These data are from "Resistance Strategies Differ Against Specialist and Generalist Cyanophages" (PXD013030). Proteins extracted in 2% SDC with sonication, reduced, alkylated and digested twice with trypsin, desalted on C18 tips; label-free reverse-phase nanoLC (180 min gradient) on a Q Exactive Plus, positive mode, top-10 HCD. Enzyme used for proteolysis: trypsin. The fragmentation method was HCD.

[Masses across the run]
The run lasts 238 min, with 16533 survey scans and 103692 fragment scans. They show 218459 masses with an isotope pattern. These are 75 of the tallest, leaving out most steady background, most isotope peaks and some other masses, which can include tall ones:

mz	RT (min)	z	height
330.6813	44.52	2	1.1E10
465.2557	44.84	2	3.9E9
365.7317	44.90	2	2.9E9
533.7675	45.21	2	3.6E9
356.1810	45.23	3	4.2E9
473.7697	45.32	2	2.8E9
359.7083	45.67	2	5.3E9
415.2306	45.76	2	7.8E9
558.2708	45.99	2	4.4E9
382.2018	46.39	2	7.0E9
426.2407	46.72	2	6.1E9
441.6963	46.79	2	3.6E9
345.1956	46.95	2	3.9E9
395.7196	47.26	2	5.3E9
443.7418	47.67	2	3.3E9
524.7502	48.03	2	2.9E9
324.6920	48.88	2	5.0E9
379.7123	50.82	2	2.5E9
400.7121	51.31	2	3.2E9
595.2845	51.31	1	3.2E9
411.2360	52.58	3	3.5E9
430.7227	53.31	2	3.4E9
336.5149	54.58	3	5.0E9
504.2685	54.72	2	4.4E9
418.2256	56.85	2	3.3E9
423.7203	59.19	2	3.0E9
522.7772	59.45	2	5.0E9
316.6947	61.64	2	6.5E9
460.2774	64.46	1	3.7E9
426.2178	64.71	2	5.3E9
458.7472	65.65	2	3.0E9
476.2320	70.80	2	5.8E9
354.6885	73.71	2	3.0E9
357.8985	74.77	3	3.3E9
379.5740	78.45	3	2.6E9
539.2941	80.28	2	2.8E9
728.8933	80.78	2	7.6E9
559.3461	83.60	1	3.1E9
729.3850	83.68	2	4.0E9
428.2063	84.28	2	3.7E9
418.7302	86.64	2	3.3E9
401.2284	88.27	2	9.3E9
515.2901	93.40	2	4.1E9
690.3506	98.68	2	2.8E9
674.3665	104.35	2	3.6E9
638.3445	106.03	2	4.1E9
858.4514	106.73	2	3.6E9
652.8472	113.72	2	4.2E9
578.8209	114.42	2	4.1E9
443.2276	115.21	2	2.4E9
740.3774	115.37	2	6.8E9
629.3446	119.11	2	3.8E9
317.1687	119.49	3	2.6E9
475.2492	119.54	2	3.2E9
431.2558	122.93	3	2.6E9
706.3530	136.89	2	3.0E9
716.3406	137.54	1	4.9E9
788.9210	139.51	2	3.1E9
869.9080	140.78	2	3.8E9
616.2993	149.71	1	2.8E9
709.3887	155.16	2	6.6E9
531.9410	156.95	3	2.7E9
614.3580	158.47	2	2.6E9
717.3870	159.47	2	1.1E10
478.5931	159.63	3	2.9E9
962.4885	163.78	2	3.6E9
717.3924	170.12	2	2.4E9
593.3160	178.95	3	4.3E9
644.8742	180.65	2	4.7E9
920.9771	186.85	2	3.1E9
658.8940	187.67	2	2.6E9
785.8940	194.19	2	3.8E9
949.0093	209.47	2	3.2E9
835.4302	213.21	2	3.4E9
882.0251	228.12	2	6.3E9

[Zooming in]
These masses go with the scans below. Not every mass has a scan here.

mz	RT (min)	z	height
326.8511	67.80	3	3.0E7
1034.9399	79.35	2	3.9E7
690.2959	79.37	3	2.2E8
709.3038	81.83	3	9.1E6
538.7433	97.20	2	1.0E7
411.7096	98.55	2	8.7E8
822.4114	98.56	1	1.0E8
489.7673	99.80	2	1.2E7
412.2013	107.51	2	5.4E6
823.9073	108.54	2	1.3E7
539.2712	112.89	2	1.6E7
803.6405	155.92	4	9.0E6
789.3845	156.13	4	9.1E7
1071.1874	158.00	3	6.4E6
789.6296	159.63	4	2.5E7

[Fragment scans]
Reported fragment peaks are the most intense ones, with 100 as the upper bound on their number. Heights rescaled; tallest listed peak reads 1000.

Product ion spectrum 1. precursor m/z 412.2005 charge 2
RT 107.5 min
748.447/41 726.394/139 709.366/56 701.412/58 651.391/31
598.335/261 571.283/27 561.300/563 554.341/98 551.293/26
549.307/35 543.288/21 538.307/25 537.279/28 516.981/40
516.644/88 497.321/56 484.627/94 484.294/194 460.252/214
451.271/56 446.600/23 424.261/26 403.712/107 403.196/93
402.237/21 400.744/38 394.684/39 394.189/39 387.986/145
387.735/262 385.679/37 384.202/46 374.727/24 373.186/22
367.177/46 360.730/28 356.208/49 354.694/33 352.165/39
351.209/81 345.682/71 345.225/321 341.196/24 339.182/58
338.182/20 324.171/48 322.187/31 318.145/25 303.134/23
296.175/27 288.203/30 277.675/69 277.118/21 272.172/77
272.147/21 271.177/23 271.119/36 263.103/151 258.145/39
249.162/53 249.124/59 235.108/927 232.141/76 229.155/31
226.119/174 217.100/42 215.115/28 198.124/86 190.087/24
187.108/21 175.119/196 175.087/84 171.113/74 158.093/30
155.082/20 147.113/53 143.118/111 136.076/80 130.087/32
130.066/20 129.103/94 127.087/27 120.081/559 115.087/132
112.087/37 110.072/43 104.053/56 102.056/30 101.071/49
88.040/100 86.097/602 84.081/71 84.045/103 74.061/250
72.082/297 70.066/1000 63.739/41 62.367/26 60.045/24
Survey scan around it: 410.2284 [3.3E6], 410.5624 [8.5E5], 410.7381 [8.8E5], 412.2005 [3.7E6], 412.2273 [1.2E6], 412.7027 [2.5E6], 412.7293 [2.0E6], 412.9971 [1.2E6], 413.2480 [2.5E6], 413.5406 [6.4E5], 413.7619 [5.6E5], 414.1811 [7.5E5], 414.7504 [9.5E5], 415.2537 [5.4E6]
Match: DFTN[+0.9840]LGR (high, 99%)
Fragment assignments:
imm. T: 74.061
imm. L/I: 86.097
a1+: 88.040
imm. R-NH3: 112.087
imm. F: 120.081
y1-NH3+: 158.093
y1+: 175.119
y2-NH3+: 215.115
y2+: 232.141
a2+: 235.108
b2+: 263.103
y5-H2O++: 272.147
y3+: 345.225
y6-H2O++: 345.682
prec-H2O++: 403.196
y4+: 460.252
y5-H2O+: 543.288
y5+: 561.300

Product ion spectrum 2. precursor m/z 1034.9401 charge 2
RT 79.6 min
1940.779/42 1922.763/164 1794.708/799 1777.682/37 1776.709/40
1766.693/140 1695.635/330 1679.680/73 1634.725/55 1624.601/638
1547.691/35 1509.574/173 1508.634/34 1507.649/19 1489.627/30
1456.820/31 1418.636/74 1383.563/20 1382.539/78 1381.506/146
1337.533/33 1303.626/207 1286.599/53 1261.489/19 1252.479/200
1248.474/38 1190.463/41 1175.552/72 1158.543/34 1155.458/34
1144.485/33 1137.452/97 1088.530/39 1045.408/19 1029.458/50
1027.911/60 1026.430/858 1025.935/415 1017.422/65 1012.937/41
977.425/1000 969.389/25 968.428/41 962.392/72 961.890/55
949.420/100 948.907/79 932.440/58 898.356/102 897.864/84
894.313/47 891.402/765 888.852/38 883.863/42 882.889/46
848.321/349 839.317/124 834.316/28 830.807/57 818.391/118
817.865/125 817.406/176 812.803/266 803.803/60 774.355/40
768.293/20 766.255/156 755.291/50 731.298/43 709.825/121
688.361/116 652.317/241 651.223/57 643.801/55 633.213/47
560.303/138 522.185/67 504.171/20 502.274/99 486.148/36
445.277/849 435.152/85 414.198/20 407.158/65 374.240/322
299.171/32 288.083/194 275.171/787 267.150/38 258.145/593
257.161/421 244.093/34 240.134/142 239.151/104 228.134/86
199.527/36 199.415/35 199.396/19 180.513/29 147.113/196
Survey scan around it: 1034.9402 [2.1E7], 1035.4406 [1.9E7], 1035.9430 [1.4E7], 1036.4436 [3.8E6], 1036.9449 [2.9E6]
Match: DGDFSEDQSRDEQDAVQK (high, 99%)
Fragment assignments:
y1+: 147.113
int(VQ): 228.134
int(DQ): 244.093
y2-H2O+: 257.161
y2-NH3+: 258.145
y2+: 275.171
b3+: 288.083
int(AVQ): 299.171
y3+: 374.240
a4+: 407.158
int(QDAV): 414.198
b4+: 435.152
y4+: 445.277
b5-H2O+: 504.171
b5+: 522.185
y5+: 560.303
b6-H2O+: 633.213
y11-NH3++: 643.801
b6+: 651.223
y11++: 652.317
y6+: 688.361
y12++: 709.825
b13++: 755.291
b7+: 766.255
y13++: 774.355
b14-H2O++: 803.803
b14++: 812.803
y7+: 817.406
y14++: 817.865
b15-H2O++: 839.317
b15++: 848.321
y15-NH3++: 882.889
b16-H2O++: 888.852
y15++: 891.402
b8+: 894.313
b16++: 897.864
y8+: 932.440
y16++: 948.907
b17++: 961.890
b17++ 13C: 962.392
y17-H2O++: 968.428
y17++: 977.425
prec-H2O++: 1025.935
prec-NH3++: 1026.430
y9+: 1088.530
b10+: 1137.452
y10-NH3+: 1158.543
b11+: 1252.479
y11-NH3+: 1286.599
y11+: 1303.626
b12+: 1381.506
y12+: 1418.636
b13+: 1509.574
y13+: 1547.691
b14+: 1624.601
y14+: 1634.725
b15+: 1695.635
b16-H2O+: 1776.709
b16-NH3+: 1777.682
b16+: 1794.708
b17+: 1922.763

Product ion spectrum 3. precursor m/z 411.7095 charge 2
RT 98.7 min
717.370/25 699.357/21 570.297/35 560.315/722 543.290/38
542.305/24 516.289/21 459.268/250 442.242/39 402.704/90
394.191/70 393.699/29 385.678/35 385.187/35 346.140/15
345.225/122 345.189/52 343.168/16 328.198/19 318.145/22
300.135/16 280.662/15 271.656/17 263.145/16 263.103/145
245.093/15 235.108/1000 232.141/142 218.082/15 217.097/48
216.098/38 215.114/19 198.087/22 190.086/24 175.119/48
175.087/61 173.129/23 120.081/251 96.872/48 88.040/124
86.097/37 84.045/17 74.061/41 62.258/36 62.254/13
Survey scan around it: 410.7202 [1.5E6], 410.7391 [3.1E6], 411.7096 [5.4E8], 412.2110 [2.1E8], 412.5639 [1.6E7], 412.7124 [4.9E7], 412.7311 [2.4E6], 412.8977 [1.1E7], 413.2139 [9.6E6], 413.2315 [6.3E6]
Against scan 1, this peptide measures about 0.98 Da lighter. The peaks in common include scan 1's b2+, y1+, y2+ and y3+. Shifted by that mass: that scan's y4+ to 459.268, y5+ to 560.315.
Match: DFTNLGR (high, 99%)
Fragment assignments:
imm. T: 74.061
imm. L/I: 86.097
a1+: 88.040
imm. F: 120.081
y1+: 175.119
int(TN-H2O): 198.087
y2-NH3+: 215.114
int(TN): 216.098
y2+: 232.141
a2+: 235.108
b2-H2O+: 245.093
b2+: 263.103
y5-H2O++: 271.656
y5++: 280.662
y3-NH3+: 328.198
y6-H2O++: 345.189
y3+: 345.225
b3-H2O+: 346.140
prec-H2O++: 402.704
y4-NH3+: 442.242
y4+: 459.268
y5-H2O+: 542.305
y5-NH3+: 543.290
y5+: 560.315

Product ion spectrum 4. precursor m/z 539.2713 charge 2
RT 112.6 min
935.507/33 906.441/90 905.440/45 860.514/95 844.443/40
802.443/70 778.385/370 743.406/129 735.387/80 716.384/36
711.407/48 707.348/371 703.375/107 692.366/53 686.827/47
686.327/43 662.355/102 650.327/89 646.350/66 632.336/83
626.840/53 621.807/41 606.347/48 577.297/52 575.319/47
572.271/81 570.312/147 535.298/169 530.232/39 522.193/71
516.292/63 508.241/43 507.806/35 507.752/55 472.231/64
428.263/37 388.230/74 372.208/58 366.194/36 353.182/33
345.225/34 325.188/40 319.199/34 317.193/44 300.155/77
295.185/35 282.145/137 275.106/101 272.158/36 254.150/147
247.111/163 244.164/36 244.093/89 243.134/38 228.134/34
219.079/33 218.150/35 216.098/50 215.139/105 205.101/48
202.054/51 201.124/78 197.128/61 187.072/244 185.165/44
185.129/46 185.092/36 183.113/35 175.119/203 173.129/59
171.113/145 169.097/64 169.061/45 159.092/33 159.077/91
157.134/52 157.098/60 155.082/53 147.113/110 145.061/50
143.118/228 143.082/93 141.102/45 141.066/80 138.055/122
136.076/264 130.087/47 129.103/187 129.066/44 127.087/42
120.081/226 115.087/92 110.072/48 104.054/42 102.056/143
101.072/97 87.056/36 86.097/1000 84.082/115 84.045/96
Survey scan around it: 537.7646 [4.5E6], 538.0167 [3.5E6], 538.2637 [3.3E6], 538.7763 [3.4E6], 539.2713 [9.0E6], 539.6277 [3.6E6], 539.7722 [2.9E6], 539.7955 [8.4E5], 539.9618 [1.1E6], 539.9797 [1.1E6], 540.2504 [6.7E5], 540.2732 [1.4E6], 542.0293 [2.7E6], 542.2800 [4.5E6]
Match: EGIAGDFAAAR (high, 99%)
Fragment assignments:
imm. E-H2O: 84.045
imm. L/I: 86.097
a1+: 102.056
imm. F: 120.081
a2+: 159.077
b2-H2O+: 169.061
y1+: 175.119
b2+: 187.072
int(AGD): 244.093
a3+: 272.158
b3-H2O+: 282.145
b3+: 300.155
y3+: 317.193
b4-H2O+: 353.182
y4+: 388.230
y5+: 535.298
y6+: 650.327
y7+: 707.348
y8+: 778.385

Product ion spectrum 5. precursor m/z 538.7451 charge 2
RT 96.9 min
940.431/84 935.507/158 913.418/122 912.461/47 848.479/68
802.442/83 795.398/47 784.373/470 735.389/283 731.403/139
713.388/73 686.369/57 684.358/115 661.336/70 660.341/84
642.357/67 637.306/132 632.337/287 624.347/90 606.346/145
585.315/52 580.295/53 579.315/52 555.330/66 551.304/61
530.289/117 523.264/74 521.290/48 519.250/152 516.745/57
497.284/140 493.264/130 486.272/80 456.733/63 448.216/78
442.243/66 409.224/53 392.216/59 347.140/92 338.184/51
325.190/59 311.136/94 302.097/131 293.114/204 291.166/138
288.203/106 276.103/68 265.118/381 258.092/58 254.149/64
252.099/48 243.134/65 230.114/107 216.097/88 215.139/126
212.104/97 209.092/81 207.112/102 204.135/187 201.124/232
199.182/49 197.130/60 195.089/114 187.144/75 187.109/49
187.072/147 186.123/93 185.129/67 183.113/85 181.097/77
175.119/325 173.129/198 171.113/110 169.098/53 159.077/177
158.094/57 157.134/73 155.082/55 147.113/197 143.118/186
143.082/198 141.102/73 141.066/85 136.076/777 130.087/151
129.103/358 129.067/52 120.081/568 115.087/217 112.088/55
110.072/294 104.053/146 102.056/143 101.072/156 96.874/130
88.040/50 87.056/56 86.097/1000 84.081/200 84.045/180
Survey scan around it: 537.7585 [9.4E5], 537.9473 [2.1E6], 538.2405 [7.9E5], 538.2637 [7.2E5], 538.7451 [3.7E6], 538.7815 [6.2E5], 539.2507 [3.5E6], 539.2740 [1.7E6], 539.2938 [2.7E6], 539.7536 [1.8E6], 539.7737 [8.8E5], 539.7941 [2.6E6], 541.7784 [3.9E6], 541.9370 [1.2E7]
Match: YEFNNAYR (high, 99%)
Fragment assignments:
imm. E-H2O: 84.045
imm. N: 87.056
imm. E: 102.056
imm. R-NH3: 112.088
imm. F: 120.081
imm. Y: 136.076
y1-NH3+: 158.094
y1+: 175.119
a2+: 265.118
b2+: 293.114
y2+: 338.184
y3+: 409.224
y4+: 523.264
y5+: 637.306
y6+: 784.373
y7+: 913.418
Likely interfering peptide: AASLEITSTGK, charge 2, m/z 539.29; its peaks: b2+ 143.082, y1+ 147.113, y2+ 204.135, b3+ 230.114, y4+ 392.216, y5+ 493.264, y6+ 606.346, b7+ 686.369, y7+ 735.389, y8+ 848.479, y9+ 935.507

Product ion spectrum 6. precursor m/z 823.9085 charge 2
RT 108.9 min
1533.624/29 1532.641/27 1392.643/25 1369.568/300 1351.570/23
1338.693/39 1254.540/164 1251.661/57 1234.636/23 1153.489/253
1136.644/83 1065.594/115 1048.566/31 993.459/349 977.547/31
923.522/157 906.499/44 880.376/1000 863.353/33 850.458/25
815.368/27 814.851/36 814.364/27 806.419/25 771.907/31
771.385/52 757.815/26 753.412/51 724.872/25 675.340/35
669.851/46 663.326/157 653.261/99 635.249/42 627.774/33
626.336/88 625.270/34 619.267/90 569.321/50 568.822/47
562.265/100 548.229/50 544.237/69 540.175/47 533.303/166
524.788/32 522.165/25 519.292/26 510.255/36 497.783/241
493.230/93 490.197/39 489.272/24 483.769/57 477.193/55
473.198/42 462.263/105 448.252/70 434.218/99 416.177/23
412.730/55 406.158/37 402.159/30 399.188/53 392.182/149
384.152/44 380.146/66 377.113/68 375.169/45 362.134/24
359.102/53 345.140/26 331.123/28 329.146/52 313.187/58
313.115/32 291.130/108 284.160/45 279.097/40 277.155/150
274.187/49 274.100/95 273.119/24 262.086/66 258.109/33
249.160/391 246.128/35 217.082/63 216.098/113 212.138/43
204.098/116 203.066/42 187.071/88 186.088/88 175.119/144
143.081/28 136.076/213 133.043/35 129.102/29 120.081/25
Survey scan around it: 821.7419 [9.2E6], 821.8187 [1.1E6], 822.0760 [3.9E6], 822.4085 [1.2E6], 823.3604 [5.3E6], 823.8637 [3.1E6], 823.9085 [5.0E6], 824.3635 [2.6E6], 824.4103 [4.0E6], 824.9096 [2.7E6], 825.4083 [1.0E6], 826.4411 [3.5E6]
Match: not identified
Several fragments fit a peptide of similar m/z: IYDTC[+57.0215]IGC[+57.0215]TQC[+57.0215]VR, charge 2, m/z 823.36; its peaks: y1+ 175.119, y2+ 274.187, b2+ 277.155, b3+ 392.182, y3+ 434.218, b4+ 493.230, b5+ 653.261, y5+ 663.326, y7+ 880.376, y8+ 993.459, y9+ 1153.489, y10+ 1254.540, y11+ 1369.568

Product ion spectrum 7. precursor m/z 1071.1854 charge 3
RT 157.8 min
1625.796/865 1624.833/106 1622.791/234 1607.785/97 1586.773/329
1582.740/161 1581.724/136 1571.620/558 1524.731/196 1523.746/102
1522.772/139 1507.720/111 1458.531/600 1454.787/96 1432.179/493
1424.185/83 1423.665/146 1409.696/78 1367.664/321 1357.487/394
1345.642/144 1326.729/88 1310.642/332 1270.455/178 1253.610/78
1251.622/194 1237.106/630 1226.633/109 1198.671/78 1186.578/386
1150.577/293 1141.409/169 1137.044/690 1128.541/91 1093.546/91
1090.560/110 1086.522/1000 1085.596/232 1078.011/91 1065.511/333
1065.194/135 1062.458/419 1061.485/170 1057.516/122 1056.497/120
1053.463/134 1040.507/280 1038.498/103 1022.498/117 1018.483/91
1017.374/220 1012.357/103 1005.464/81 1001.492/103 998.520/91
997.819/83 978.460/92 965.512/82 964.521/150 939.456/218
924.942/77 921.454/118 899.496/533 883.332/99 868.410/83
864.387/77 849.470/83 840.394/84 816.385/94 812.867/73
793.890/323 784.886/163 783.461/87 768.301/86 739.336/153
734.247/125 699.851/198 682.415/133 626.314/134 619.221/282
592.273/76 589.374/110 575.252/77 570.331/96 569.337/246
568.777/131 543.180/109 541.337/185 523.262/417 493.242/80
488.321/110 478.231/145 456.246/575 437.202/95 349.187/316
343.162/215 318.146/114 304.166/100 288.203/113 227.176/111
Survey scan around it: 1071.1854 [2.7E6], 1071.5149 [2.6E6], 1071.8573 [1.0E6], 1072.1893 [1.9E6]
Match: YK[+57.0215]ENFTVTPPEIALNEGDDRINDGQYR (very low, 25%); alternatively [+57.0215]-YKENFTVTPPEIALNEGDDRINDGQYR (very low, 10%); alternatively something else (medium, 65%)
These differ only in where the modification sits.
Fragment assignments, assuming the first:
int(IND): 343.162
b2+: 349.187
b3+: 478.231
y4+: 523.262
y9++: 568.777
b4-NH3+: 575.252
b4+: 592.273
b5+: 739.336
b6+: 840.394
y15++: 868.410
b7-H2O+: 921.454
y16++: 924.942
b7+: 939.456
b8-H2O+: 1022.498
b18++: 1038.498
b8+: 1040.507
prec-NH3+++: 1065.511
y19-NH3++: 1078.011
y19++: 1086.522
y20-NH3++: 1128.541
y20++: 1137.044
y21++: 1186.578
y22++: 1237.106
y23++: 1310.642
b11-H2O+: 1345.642
y24++: 1367.664
y25-NH3++: 1423.665
y25++: 1432.179
y26++: 1524.731

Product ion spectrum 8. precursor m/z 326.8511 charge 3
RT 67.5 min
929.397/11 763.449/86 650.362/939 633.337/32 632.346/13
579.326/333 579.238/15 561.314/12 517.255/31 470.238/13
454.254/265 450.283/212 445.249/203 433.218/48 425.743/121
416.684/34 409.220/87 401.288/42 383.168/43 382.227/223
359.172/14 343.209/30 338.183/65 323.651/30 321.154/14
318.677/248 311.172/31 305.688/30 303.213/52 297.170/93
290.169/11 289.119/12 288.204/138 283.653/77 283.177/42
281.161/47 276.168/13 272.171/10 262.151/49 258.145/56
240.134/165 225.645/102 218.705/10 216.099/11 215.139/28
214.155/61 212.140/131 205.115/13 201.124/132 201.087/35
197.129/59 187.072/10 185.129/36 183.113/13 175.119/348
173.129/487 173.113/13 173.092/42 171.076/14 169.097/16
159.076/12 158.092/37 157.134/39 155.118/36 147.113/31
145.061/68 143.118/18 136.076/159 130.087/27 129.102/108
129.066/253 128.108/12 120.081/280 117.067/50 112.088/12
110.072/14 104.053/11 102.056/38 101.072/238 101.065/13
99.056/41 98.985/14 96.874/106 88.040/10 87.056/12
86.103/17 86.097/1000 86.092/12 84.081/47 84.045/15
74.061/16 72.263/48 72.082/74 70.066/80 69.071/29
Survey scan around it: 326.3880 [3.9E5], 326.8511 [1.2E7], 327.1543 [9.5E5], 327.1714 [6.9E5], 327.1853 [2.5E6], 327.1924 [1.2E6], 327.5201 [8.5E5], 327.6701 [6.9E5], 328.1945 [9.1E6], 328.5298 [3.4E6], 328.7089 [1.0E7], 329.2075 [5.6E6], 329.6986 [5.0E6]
Match: AGSIAEFKR (high, 99%)
Fragment assignments:
imm. E-H2O: 84.045
imm. K-NH3: 84.081
imm. L/I: 86.097
a2+: 101.072
imm. E: 102.056
imm. R-NH3: 112.088
int(GS-CO): 117.067
imm. F: 120.081
b2+: 129.066
int(GS): 145.061
int(IA-CO): 157.134
y1-NH3+: 158.092
int(AE-CO): 173.092
int(SI-CO): 173.129
y1+: 175.119
int(SI-H2O): 183.113
int(IA): 185.129
int(AE): 201.087
int(SI): 201.124
b3+: 216.099
y3++: 225.645
int(GSI-H2O): 240.134
int(GSI): 258.145
y4-H2O++: 281.161
y4++: 290.169
y2+: 303.213
b4-H2O+: 311.172
y6++: 382.227
y7++: 425.743
y8-H2O++: 445.249
y3+: 450.283
y8++: 454.254
y4-H2O+: 561.314
y4+: 579.326
y5-H2O+: 632.346
y5-NH3+: 633.337
y5+: 650.362
y6+: 763.449

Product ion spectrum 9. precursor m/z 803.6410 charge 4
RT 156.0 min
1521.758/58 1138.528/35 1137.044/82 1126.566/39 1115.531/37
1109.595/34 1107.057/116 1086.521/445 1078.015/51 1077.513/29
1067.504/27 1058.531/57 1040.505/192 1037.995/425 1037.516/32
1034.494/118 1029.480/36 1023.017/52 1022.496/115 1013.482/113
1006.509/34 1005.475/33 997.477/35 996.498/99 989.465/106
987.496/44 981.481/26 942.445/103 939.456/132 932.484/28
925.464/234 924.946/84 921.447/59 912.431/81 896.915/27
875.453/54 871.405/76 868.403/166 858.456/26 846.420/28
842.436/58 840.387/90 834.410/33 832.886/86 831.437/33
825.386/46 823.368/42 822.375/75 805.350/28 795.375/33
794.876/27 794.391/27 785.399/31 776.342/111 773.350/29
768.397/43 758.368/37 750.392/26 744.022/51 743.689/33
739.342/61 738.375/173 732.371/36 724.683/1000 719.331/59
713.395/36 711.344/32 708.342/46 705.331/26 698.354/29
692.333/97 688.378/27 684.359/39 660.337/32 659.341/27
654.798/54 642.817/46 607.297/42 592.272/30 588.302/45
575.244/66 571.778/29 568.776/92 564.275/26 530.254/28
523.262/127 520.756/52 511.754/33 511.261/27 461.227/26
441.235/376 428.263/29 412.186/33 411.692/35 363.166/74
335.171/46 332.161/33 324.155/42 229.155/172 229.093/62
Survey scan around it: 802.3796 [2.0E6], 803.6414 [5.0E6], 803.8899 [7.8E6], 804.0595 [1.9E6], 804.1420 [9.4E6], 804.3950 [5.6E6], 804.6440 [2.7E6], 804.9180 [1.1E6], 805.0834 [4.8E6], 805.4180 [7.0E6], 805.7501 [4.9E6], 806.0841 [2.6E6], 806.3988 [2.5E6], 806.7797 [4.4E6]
Match: [+57.0215]-YKENFTVTPPEIALNEGDDRINDGQYR (low, 45%); alternatively YK[+57.0215]ENFTVTPPEIALNEGDDRINDGQYR (very low, 25%); alternatively something else (very low, 30%)
These differ only in where the modification sits.
Fragment assignments, assuming the first:
int(PPE): 324.155
b2-NH3+: 332.161
int(NFT): 363.166
b6-H2O++: 411.692
b6-NH3++: 412.186
b7-H2O++: 461.227
y8++: 511.261
b8-H2O++: 511.754
b8++: 520.756
y4+: 523.262
a4+: 564.275
y9++: 568.776
b4-NH3+: 575.244
b4+: 592.272
y11++: 654.798
y18+++: 692.333
a5+: 711.344
y19+++: 724.683
b5+: 739.342
y20+++: 758.368
y13++: 776.342
b6-H2O+: 822.375
b6-NH3+: 823.368
y14++: 832.886
b6+: 840.387
y15++: 868.403
b7-H2O+: 921.447
y16++: 924.946
b7+: 939.456
y17++: 989.465
b8-H2O+: 1022.496
y18++: 1037.995
b8+: 1040.505
y19-H2O++: 1077.513
y19-NH3++: 1078.015
y19++: 1086.521
y20++: 1137.044

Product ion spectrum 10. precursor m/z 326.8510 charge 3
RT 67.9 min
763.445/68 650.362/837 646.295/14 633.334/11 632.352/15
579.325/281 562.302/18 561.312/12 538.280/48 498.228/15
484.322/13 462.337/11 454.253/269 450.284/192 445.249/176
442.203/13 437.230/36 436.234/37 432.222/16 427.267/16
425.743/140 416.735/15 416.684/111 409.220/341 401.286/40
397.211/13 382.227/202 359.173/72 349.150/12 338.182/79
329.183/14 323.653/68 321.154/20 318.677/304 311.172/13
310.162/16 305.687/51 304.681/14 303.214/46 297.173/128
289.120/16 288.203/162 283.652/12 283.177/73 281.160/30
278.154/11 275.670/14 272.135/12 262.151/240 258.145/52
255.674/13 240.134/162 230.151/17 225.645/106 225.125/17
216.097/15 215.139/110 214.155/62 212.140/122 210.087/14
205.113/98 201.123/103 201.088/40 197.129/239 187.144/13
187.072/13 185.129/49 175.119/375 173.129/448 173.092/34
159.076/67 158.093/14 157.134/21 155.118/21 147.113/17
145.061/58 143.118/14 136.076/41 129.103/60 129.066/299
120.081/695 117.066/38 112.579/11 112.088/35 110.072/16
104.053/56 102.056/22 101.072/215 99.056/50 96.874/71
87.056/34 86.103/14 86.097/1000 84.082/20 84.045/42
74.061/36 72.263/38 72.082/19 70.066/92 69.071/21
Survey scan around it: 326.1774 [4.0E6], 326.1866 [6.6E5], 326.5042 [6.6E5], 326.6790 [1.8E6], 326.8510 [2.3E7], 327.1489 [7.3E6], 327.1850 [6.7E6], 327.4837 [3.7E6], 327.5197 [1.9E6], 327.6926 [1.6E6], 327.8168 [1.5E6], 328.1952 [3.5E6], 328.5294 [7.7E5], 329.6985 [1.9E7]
The same precursor as scan 8 and at about the same time. Shared peaks include that scan's y3+, y3++, y4+, y5+, y6+, y6++, y7++ and y8++.
Match: AGSIAEFKR (high, 99%)
Fragment assignments:
imm. E-H2O: 84.045
imm. K-NH3: 84.082
imm. L/I: 86.097
a2+: 101.072
imm. E: 102.056
imm. R-NH3: 112.088
int(GS-CO): 117.066
imm. F: 120.081
b2+: 129.066
int(GS): 145.061
int(IA-CO): 157.134
y1-NH3+: 158.093
int(AE-CO): 173.092
int(SI-CO): 173.129
y1+: 175.119
int(IA): 185.129
int(AE): 201.088
int(SI): 201.123
b3+: 216.097
y3++: 225.645
int(GSI-H2O): 240.134
int(GSI): 258.145
y4-H2O++: 281.160
y2+: 303.214
b4-H2O+: 311.172
b4+: 329.183
y6++: 382.227
y7-H2O++: 416.735
y7++: 425.743
y8-H2O++: 445.249
y3+: 450.284
y8++: 454.253
y4-H2O+: 561.312
y4-NH3+: 562.302
y4+: 579.325
y5-H2O+: 632.352
y5-NH3+: 633.334
y5+: 650.362
y6+: 763.445

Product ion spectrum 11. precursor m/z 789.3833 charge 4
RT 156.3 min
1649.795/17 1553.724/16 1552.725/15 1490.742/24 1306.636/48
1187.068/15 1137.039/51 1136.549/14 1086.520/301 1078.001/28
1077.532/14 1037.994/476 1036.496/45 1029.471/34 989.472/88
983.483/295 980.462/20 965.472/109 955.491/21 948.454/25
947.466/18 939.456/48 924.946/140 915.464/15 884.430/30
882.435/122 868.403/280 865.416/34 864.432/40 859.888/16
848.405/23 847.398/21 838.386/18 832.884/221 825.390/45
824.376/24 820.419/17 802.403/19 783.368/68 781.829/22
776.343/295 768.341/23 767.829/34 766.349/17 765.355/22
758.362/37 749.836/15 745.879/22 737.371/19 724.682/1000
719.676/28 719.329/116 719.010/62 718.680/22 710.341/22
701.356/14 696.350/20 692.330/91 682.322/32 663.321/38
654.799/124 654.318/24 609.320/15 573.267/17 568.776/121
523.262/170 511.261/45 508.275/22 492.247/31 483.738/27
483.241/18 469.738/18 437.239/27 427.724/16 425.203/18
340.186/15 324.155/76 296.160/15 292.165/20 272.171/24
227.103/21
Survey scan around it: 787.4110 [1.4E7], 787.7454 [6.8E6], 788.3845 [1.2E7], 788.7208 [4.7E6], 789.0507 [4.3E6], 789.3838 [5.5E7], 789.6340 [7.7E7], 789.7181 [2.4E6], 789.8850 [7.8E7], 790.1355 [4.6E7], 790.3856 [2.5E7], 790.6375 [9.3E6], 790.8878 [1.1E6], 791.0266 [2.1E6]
Match: YKENFTVTPPEIALNEGDDRINDGQYR (high, 99%)
Fragment assignments:
int(PE): 227.103
b2+: 292.165
int(TPP): 296.160
int(PPE): 324.155
int(PEI): 340.186
int(TPPE): 425.203
int(PPEI): 437.239
b8-H2O++: 483.241
b8++: 492.247
int(PPEIA): 508.275
y8++: 511.261
y4+: 523.262
y9++: 568.776
y11++: 654.799
b5+: 682.322
y18+++: 692.330
b12-H2O++: 701.356
y19+++: 724.682
b13-NH3++: 737.371
b13++: 745.879
y20+++: 758.362
b6-H2O+: 765.355
y13-NH3++: 767.829
y13++: 776.343
b6+: 783.368
y14-NH3++: 824.376
y14++: 832.884
y7-H2O+: 847.398
y15-NH3++: 859.888
b7-H2O+: 864.432
y7+: 865.416
y15++: 868.403
b7+: 882.435
y16++: 924.946
a8+: 955.491
b8-H2O+: 965.472
y17-H2O++: 980.462
b8+: 983.483
y17++: 989.472
y18-NH3++: 1029.471
y18++: 1037.994
y19-NH3++: 1078.001
y19++: 1086.520
y9+: 1136.549
y20++: 1137.039
b11+: 1306.636
b13+: 1490.742

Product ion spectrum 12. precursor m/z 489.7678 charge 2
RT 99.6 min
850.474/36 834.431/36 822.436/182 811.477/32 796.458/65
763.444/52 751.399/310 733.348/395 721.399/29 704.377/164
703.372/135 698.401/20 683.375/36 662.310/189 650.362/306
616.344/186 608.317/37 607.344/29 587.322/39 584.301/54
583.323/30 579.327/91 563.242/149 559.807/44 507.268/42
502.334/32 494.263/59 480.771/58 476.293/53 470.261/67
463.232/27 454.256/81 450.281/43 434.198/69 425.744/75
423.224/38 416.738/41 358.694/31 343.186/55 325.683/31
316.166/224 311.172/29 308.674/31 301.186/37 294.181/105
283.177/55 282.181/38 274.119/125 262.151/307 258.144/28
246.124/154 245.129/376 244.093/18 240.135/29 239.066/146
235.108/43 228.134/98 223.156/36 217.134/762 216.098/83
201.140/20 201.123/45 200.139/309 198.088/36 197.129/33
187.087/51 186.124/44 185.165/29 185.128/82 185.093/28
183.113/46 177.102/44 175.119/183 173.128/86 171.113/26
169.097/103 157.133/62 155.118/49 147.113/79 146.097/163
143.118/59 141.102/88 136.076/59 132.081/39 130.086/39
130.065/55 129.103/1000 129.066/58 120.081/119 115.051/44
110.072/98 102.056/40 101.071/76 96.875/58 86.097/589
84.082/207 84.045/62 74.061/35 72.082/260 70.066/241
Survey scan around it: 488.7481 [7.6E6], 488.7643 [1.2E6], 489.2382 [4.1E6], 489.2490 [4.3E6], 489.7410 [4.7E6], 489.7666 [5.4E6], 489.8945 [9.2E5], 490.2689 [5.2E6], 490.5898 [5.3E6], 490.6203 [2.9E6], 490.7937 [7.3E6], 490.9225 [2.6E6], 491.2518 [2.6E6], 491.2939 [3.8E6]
The same neutral mass as scan 10, in a different charge state, but 32 min later. The peaks in common include that scan's b3+, y1+, y3+, y4+, y5+, y6+, y7++ and y8++.
Match: AGSIAEFKR (medium, 80%); alternatively something else (very low, 20%)
Fragment assignments:
imm. E-H2O: 84.045
imm. K-NH3: 84.082
imm. L/I: 86.097
a2+: 101.071
imm. E: 102.056
imm. F: 120.081
b2+: 129.066
y1+: 175.119
b3-H2O+: 198.088
b3+: 216.098
b4-H2O+: 311.172
y5++: 325.683
y7-H2O++: 416.738
y7++: 425.744
y3+: 450.281
y8++: 454.256
prec-H2O++: 480.771
y4+: 579.327
y5+: 650.362
y6+: 763.444
y7+: 850.474

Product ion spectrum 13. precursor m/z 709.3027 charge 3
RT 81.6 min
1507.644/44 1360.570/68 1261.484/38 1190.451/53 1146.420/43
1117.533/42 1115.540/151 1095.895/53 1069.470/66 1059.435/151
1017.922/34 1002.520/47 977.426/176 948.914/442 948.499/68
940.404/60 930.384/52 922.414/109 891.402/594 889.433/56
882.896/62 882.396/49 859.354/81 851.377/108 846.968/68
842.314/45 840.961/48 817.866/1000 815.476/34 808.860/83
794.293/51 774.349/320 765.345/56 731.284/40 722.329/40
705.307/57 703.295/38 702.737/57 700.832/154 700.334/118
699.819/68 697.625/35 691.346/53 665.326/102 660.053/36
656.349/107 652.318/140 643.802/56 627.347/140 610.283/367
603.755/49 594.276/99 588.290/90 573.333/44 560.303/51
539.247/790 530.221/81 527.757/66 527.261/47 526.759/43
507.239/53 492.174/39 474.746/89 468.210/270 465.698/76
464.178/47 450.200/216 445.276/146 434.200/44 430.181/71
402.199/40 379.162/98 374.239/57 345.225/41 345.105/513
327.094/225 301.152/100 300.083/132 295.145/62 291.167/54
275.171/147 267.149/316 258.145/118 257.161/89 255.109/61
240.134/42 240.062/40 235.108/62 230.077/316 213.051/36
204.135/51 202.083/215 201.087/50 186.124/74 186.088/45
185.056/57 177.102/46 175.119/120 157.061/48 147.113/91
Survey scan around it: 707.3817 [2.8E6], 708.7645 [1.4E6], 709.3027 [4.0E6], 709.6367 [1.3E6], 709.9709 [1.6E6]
Against scan 2, this peptide measures about 57.02 Da heavier. The peaks in common include scan 2's y4+, y5+, y11++, y13++, y14++, y15++, y16++ and y17++. Moved by the same mass: scan 2's b3+ to 345.105, b4+ to 492.174.
Match: [+57.0215]-DGDFSEDQSRDEQDAVQK (medium, 65%); alternatively D[+57.0215]GDFSEDQSRDEQDAVQK (very low, 25%)
These differ only in where the modification sits.
Fragment assignments, assuming the first:
y1+: 147.113
a2+: 202.083
b2+: 230.077
int(FS): 235.108
y2-H2O+: 257.161
y2-NH3+: 258.145
y2+: 275.171
b3-H2O+: 327.094
b3+: 345.105
y3+: 374.239
y4+: 445.276
a4+: 464.178
b4+: 492.174
y5+: 560.303
y10++: 588.290
y11-NH3++: 643.802
y11++: 652.318
y12-H2O++: 700.832
prec-H2O+++: 703.295
y13-H2O++: 765.345
y13++: 774.349
y14-H2O++: 808.860
y14++: 817.866
y15-H2O++: 882.396
y15-NH3++: 882.896
y15++: 891.402
y16-NH3++: 940.404
y16++: 948.914
y17++: 977.426

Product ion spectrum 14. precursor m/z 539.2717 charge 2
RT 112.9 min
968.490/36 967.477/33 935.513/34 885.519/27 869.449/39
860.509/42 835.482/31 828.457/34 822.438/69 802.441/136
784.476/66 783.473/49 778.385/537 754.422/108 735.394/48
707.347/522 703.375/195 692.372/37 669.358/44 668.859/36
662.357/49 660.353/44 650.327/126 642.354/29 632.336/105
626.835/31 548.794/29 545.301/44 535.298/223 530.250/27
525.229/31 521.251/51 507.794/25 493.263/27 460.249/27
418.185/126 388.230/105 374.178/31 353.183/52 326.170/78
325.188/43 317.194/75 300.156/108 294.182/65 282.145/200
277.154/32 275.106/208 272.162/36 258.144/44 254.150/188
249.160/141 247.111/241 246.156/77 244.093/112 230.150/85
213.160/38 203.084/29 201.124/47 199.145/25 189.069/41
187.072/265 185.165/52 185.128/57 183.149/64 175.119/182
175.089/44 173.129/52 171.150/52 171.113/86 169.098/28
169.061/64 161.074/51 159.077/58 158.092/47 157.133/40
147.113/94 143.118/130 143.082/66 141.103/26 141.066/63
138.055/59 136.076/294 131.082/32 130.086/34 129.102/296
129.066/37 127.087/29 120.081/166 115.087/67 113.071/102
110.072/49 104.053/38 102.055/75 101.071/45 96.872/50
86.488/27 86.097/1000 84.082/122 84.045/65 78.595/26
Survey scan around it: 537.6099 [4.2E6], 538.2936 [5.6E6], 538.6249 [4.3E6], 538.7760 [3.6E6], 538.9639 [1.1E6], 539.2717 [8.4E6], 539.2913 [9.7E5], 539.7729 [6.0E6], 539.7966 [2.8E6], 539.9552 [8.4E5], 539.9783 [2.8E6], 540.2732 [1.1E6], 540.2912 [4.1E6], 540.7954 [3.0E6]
The same precursor as scan 4 and at about the same time. The peaks in common include that scan's b3+, y1+, y3+, y4+, y5+, y6+, y7+ and y8+.
Match: EGIAGDFAAAR (high, 99%)
Fragment assignments:
imm. E-H2O: 84.045
imm. L/I: 86.097
int(AG-CO): 101.071
a1+: 102.055
int(AA-CO): 115.087
imm. F: 120.081
int(AG): 129.066
int(AA): 143.082
int(GI-CO): 143.118
int(IA-CO): 157.133
y1-NH3+: 158.092
a2+: 159.077
b2-H2O+: 169.061
int(GI): 171.113
y1+: 175.119
int(IA): 185.128
b2+: 187.072
int(AGD): 244.093
y2+: 246.156
a3+: 272.162
b3-H2O+: 282.145
b3+: 300.156
y3+: 317.194
b4-H2O+: 353.183
y4+: 388.230
b6-H2O+: 525.229
y5+: 535.298
y6+: 650.327
y7+: 707.347
y8+: 778.385

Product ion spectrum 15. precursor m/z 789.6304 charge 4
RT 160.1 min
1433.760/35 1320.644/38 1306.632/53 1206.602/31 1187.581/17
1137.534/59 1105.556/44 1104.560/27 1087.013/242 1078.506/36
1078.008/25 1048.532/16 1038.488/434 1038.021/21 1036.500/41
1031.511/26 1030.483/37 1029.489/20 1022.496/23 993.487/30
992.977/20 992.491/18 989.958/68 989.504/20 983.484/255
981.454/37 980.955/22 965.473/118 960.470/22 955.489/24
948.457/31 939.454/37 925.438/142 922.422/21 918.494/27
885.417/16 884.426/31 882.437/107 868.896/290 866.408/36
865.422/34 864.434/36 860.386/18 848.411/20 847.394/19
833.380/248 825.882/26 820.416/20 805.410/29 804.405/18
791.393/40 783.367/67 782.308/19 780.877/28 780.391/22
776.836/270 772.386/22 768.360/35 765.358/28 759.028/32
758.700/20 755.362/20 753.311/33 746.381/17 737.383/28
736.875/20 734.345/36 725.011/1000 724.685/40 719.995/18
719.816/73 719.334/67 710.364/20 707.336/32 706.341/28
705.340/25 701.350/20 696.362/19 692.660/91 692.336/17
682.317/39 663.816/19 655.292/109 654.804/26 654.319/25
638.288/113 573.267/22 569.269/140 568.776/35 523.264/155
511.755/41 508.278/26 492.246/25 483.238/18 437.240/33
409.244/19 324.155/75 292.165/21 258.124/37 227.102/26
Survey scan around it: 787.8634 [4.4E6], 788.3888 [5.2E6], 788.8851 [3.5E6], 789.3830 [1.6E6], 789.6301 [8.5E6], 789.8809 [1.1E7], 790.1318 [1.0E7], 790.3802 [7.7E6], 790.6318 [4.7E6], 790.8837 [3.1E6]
Against scan 11, the neutral mass is about 0.99 Da heavier. Recurring here: scan 11's b2+, b5+, b6+, b7+, b8+, b8++, b11+ and y4+. Shifted by that mass, divided by the ion's charge: scan 11's y7+ to 866.408, y8++ to 511.755, y9+ to 1137.534, y9++ to 569.269, y11++ to 655.292.
Match: YKENFTVTPPEIALNEGDDRIN[+0.9840]DGQYR (high, 98%)
Fragment assignments:
int(PE): 227.102
b2+: 292.165
int(PPE): 324.155
int(PPEI): 437.240
b8-H2O++: 483.238
b8++: 492.246
int(PPEIA): 508.278
y8++: 511.755
y4+: 523.264
y9++: 569.269
y5+: 638.288
y11++: 655.292
b5+: 682.317
y18+++: 692.660
b12-H2O++: 701.350
b12++: 710.364
y12++: 719.816
y19+++: 725.011
b13-H2O++: 736.875
b13-H2O++ 13C: 737.383
y6+: 753.311
y20+++: 758.700
b6-H2O+: 765.358
y13++: 776.836
b6+: 783.367
y14++: 833.380
y15-NH3++: 860.386
b7-H2O+: 864.434
y7+: 866.408
y15++: 868.896
b7+: 882.437
y16++: 925.438
a8+: 955.489
b8-H2O+: 965.473
y17-H2O++: 980.955
y17-NH3++: 981.454
b8+: 983.484
y17++: 989.958
y8+: 1022.496
y18-H2O++: 1029.489
y18++: 1038.488
y19-H2O++: 1078.008
y19-NH3++: 1078.506
y19++: 1087.013
y9+: 1137.534
b11+: 1306.632

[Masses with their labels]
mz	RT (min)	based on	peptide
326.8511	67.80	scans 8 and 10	AGSIAEFKR
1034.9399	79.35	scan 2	DGDFSEDQSRDEQDAVQK
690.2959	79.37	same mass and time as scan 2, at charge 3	DGDFSEDQSRDEQDAVQK
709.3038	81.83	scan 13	[+57.0215]-DGDFSEDQSRDEQDAVQK (site uncertain)
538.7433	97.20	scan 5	YEFNNAYR
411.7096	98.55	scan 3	DFTNLGR
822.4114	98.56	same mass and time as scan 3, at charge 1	DFTNLGR
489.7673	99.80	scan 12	AGSIAEFKR (uncertain)
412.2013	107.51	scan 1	DFTN[+0.9840]LGR
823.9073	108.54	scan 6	unassigned
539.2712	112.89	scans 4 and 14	EGIAGDFAAAR
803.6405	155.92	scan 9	[+57.0215]-YKENFTVTPPEIALNEGDDRINDGQYR (only a guess)
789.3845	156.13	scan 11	YKENFTVTPPEIALNEGDDRINDGQYR
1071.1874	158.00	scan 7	YK[+57.0215]ENFTVTPPEIALNEGDDRINDGQYR (only a guess)
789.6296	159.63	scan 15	YKENFTVTPPEIALNEGDDRIN[+0.9840]DGQYR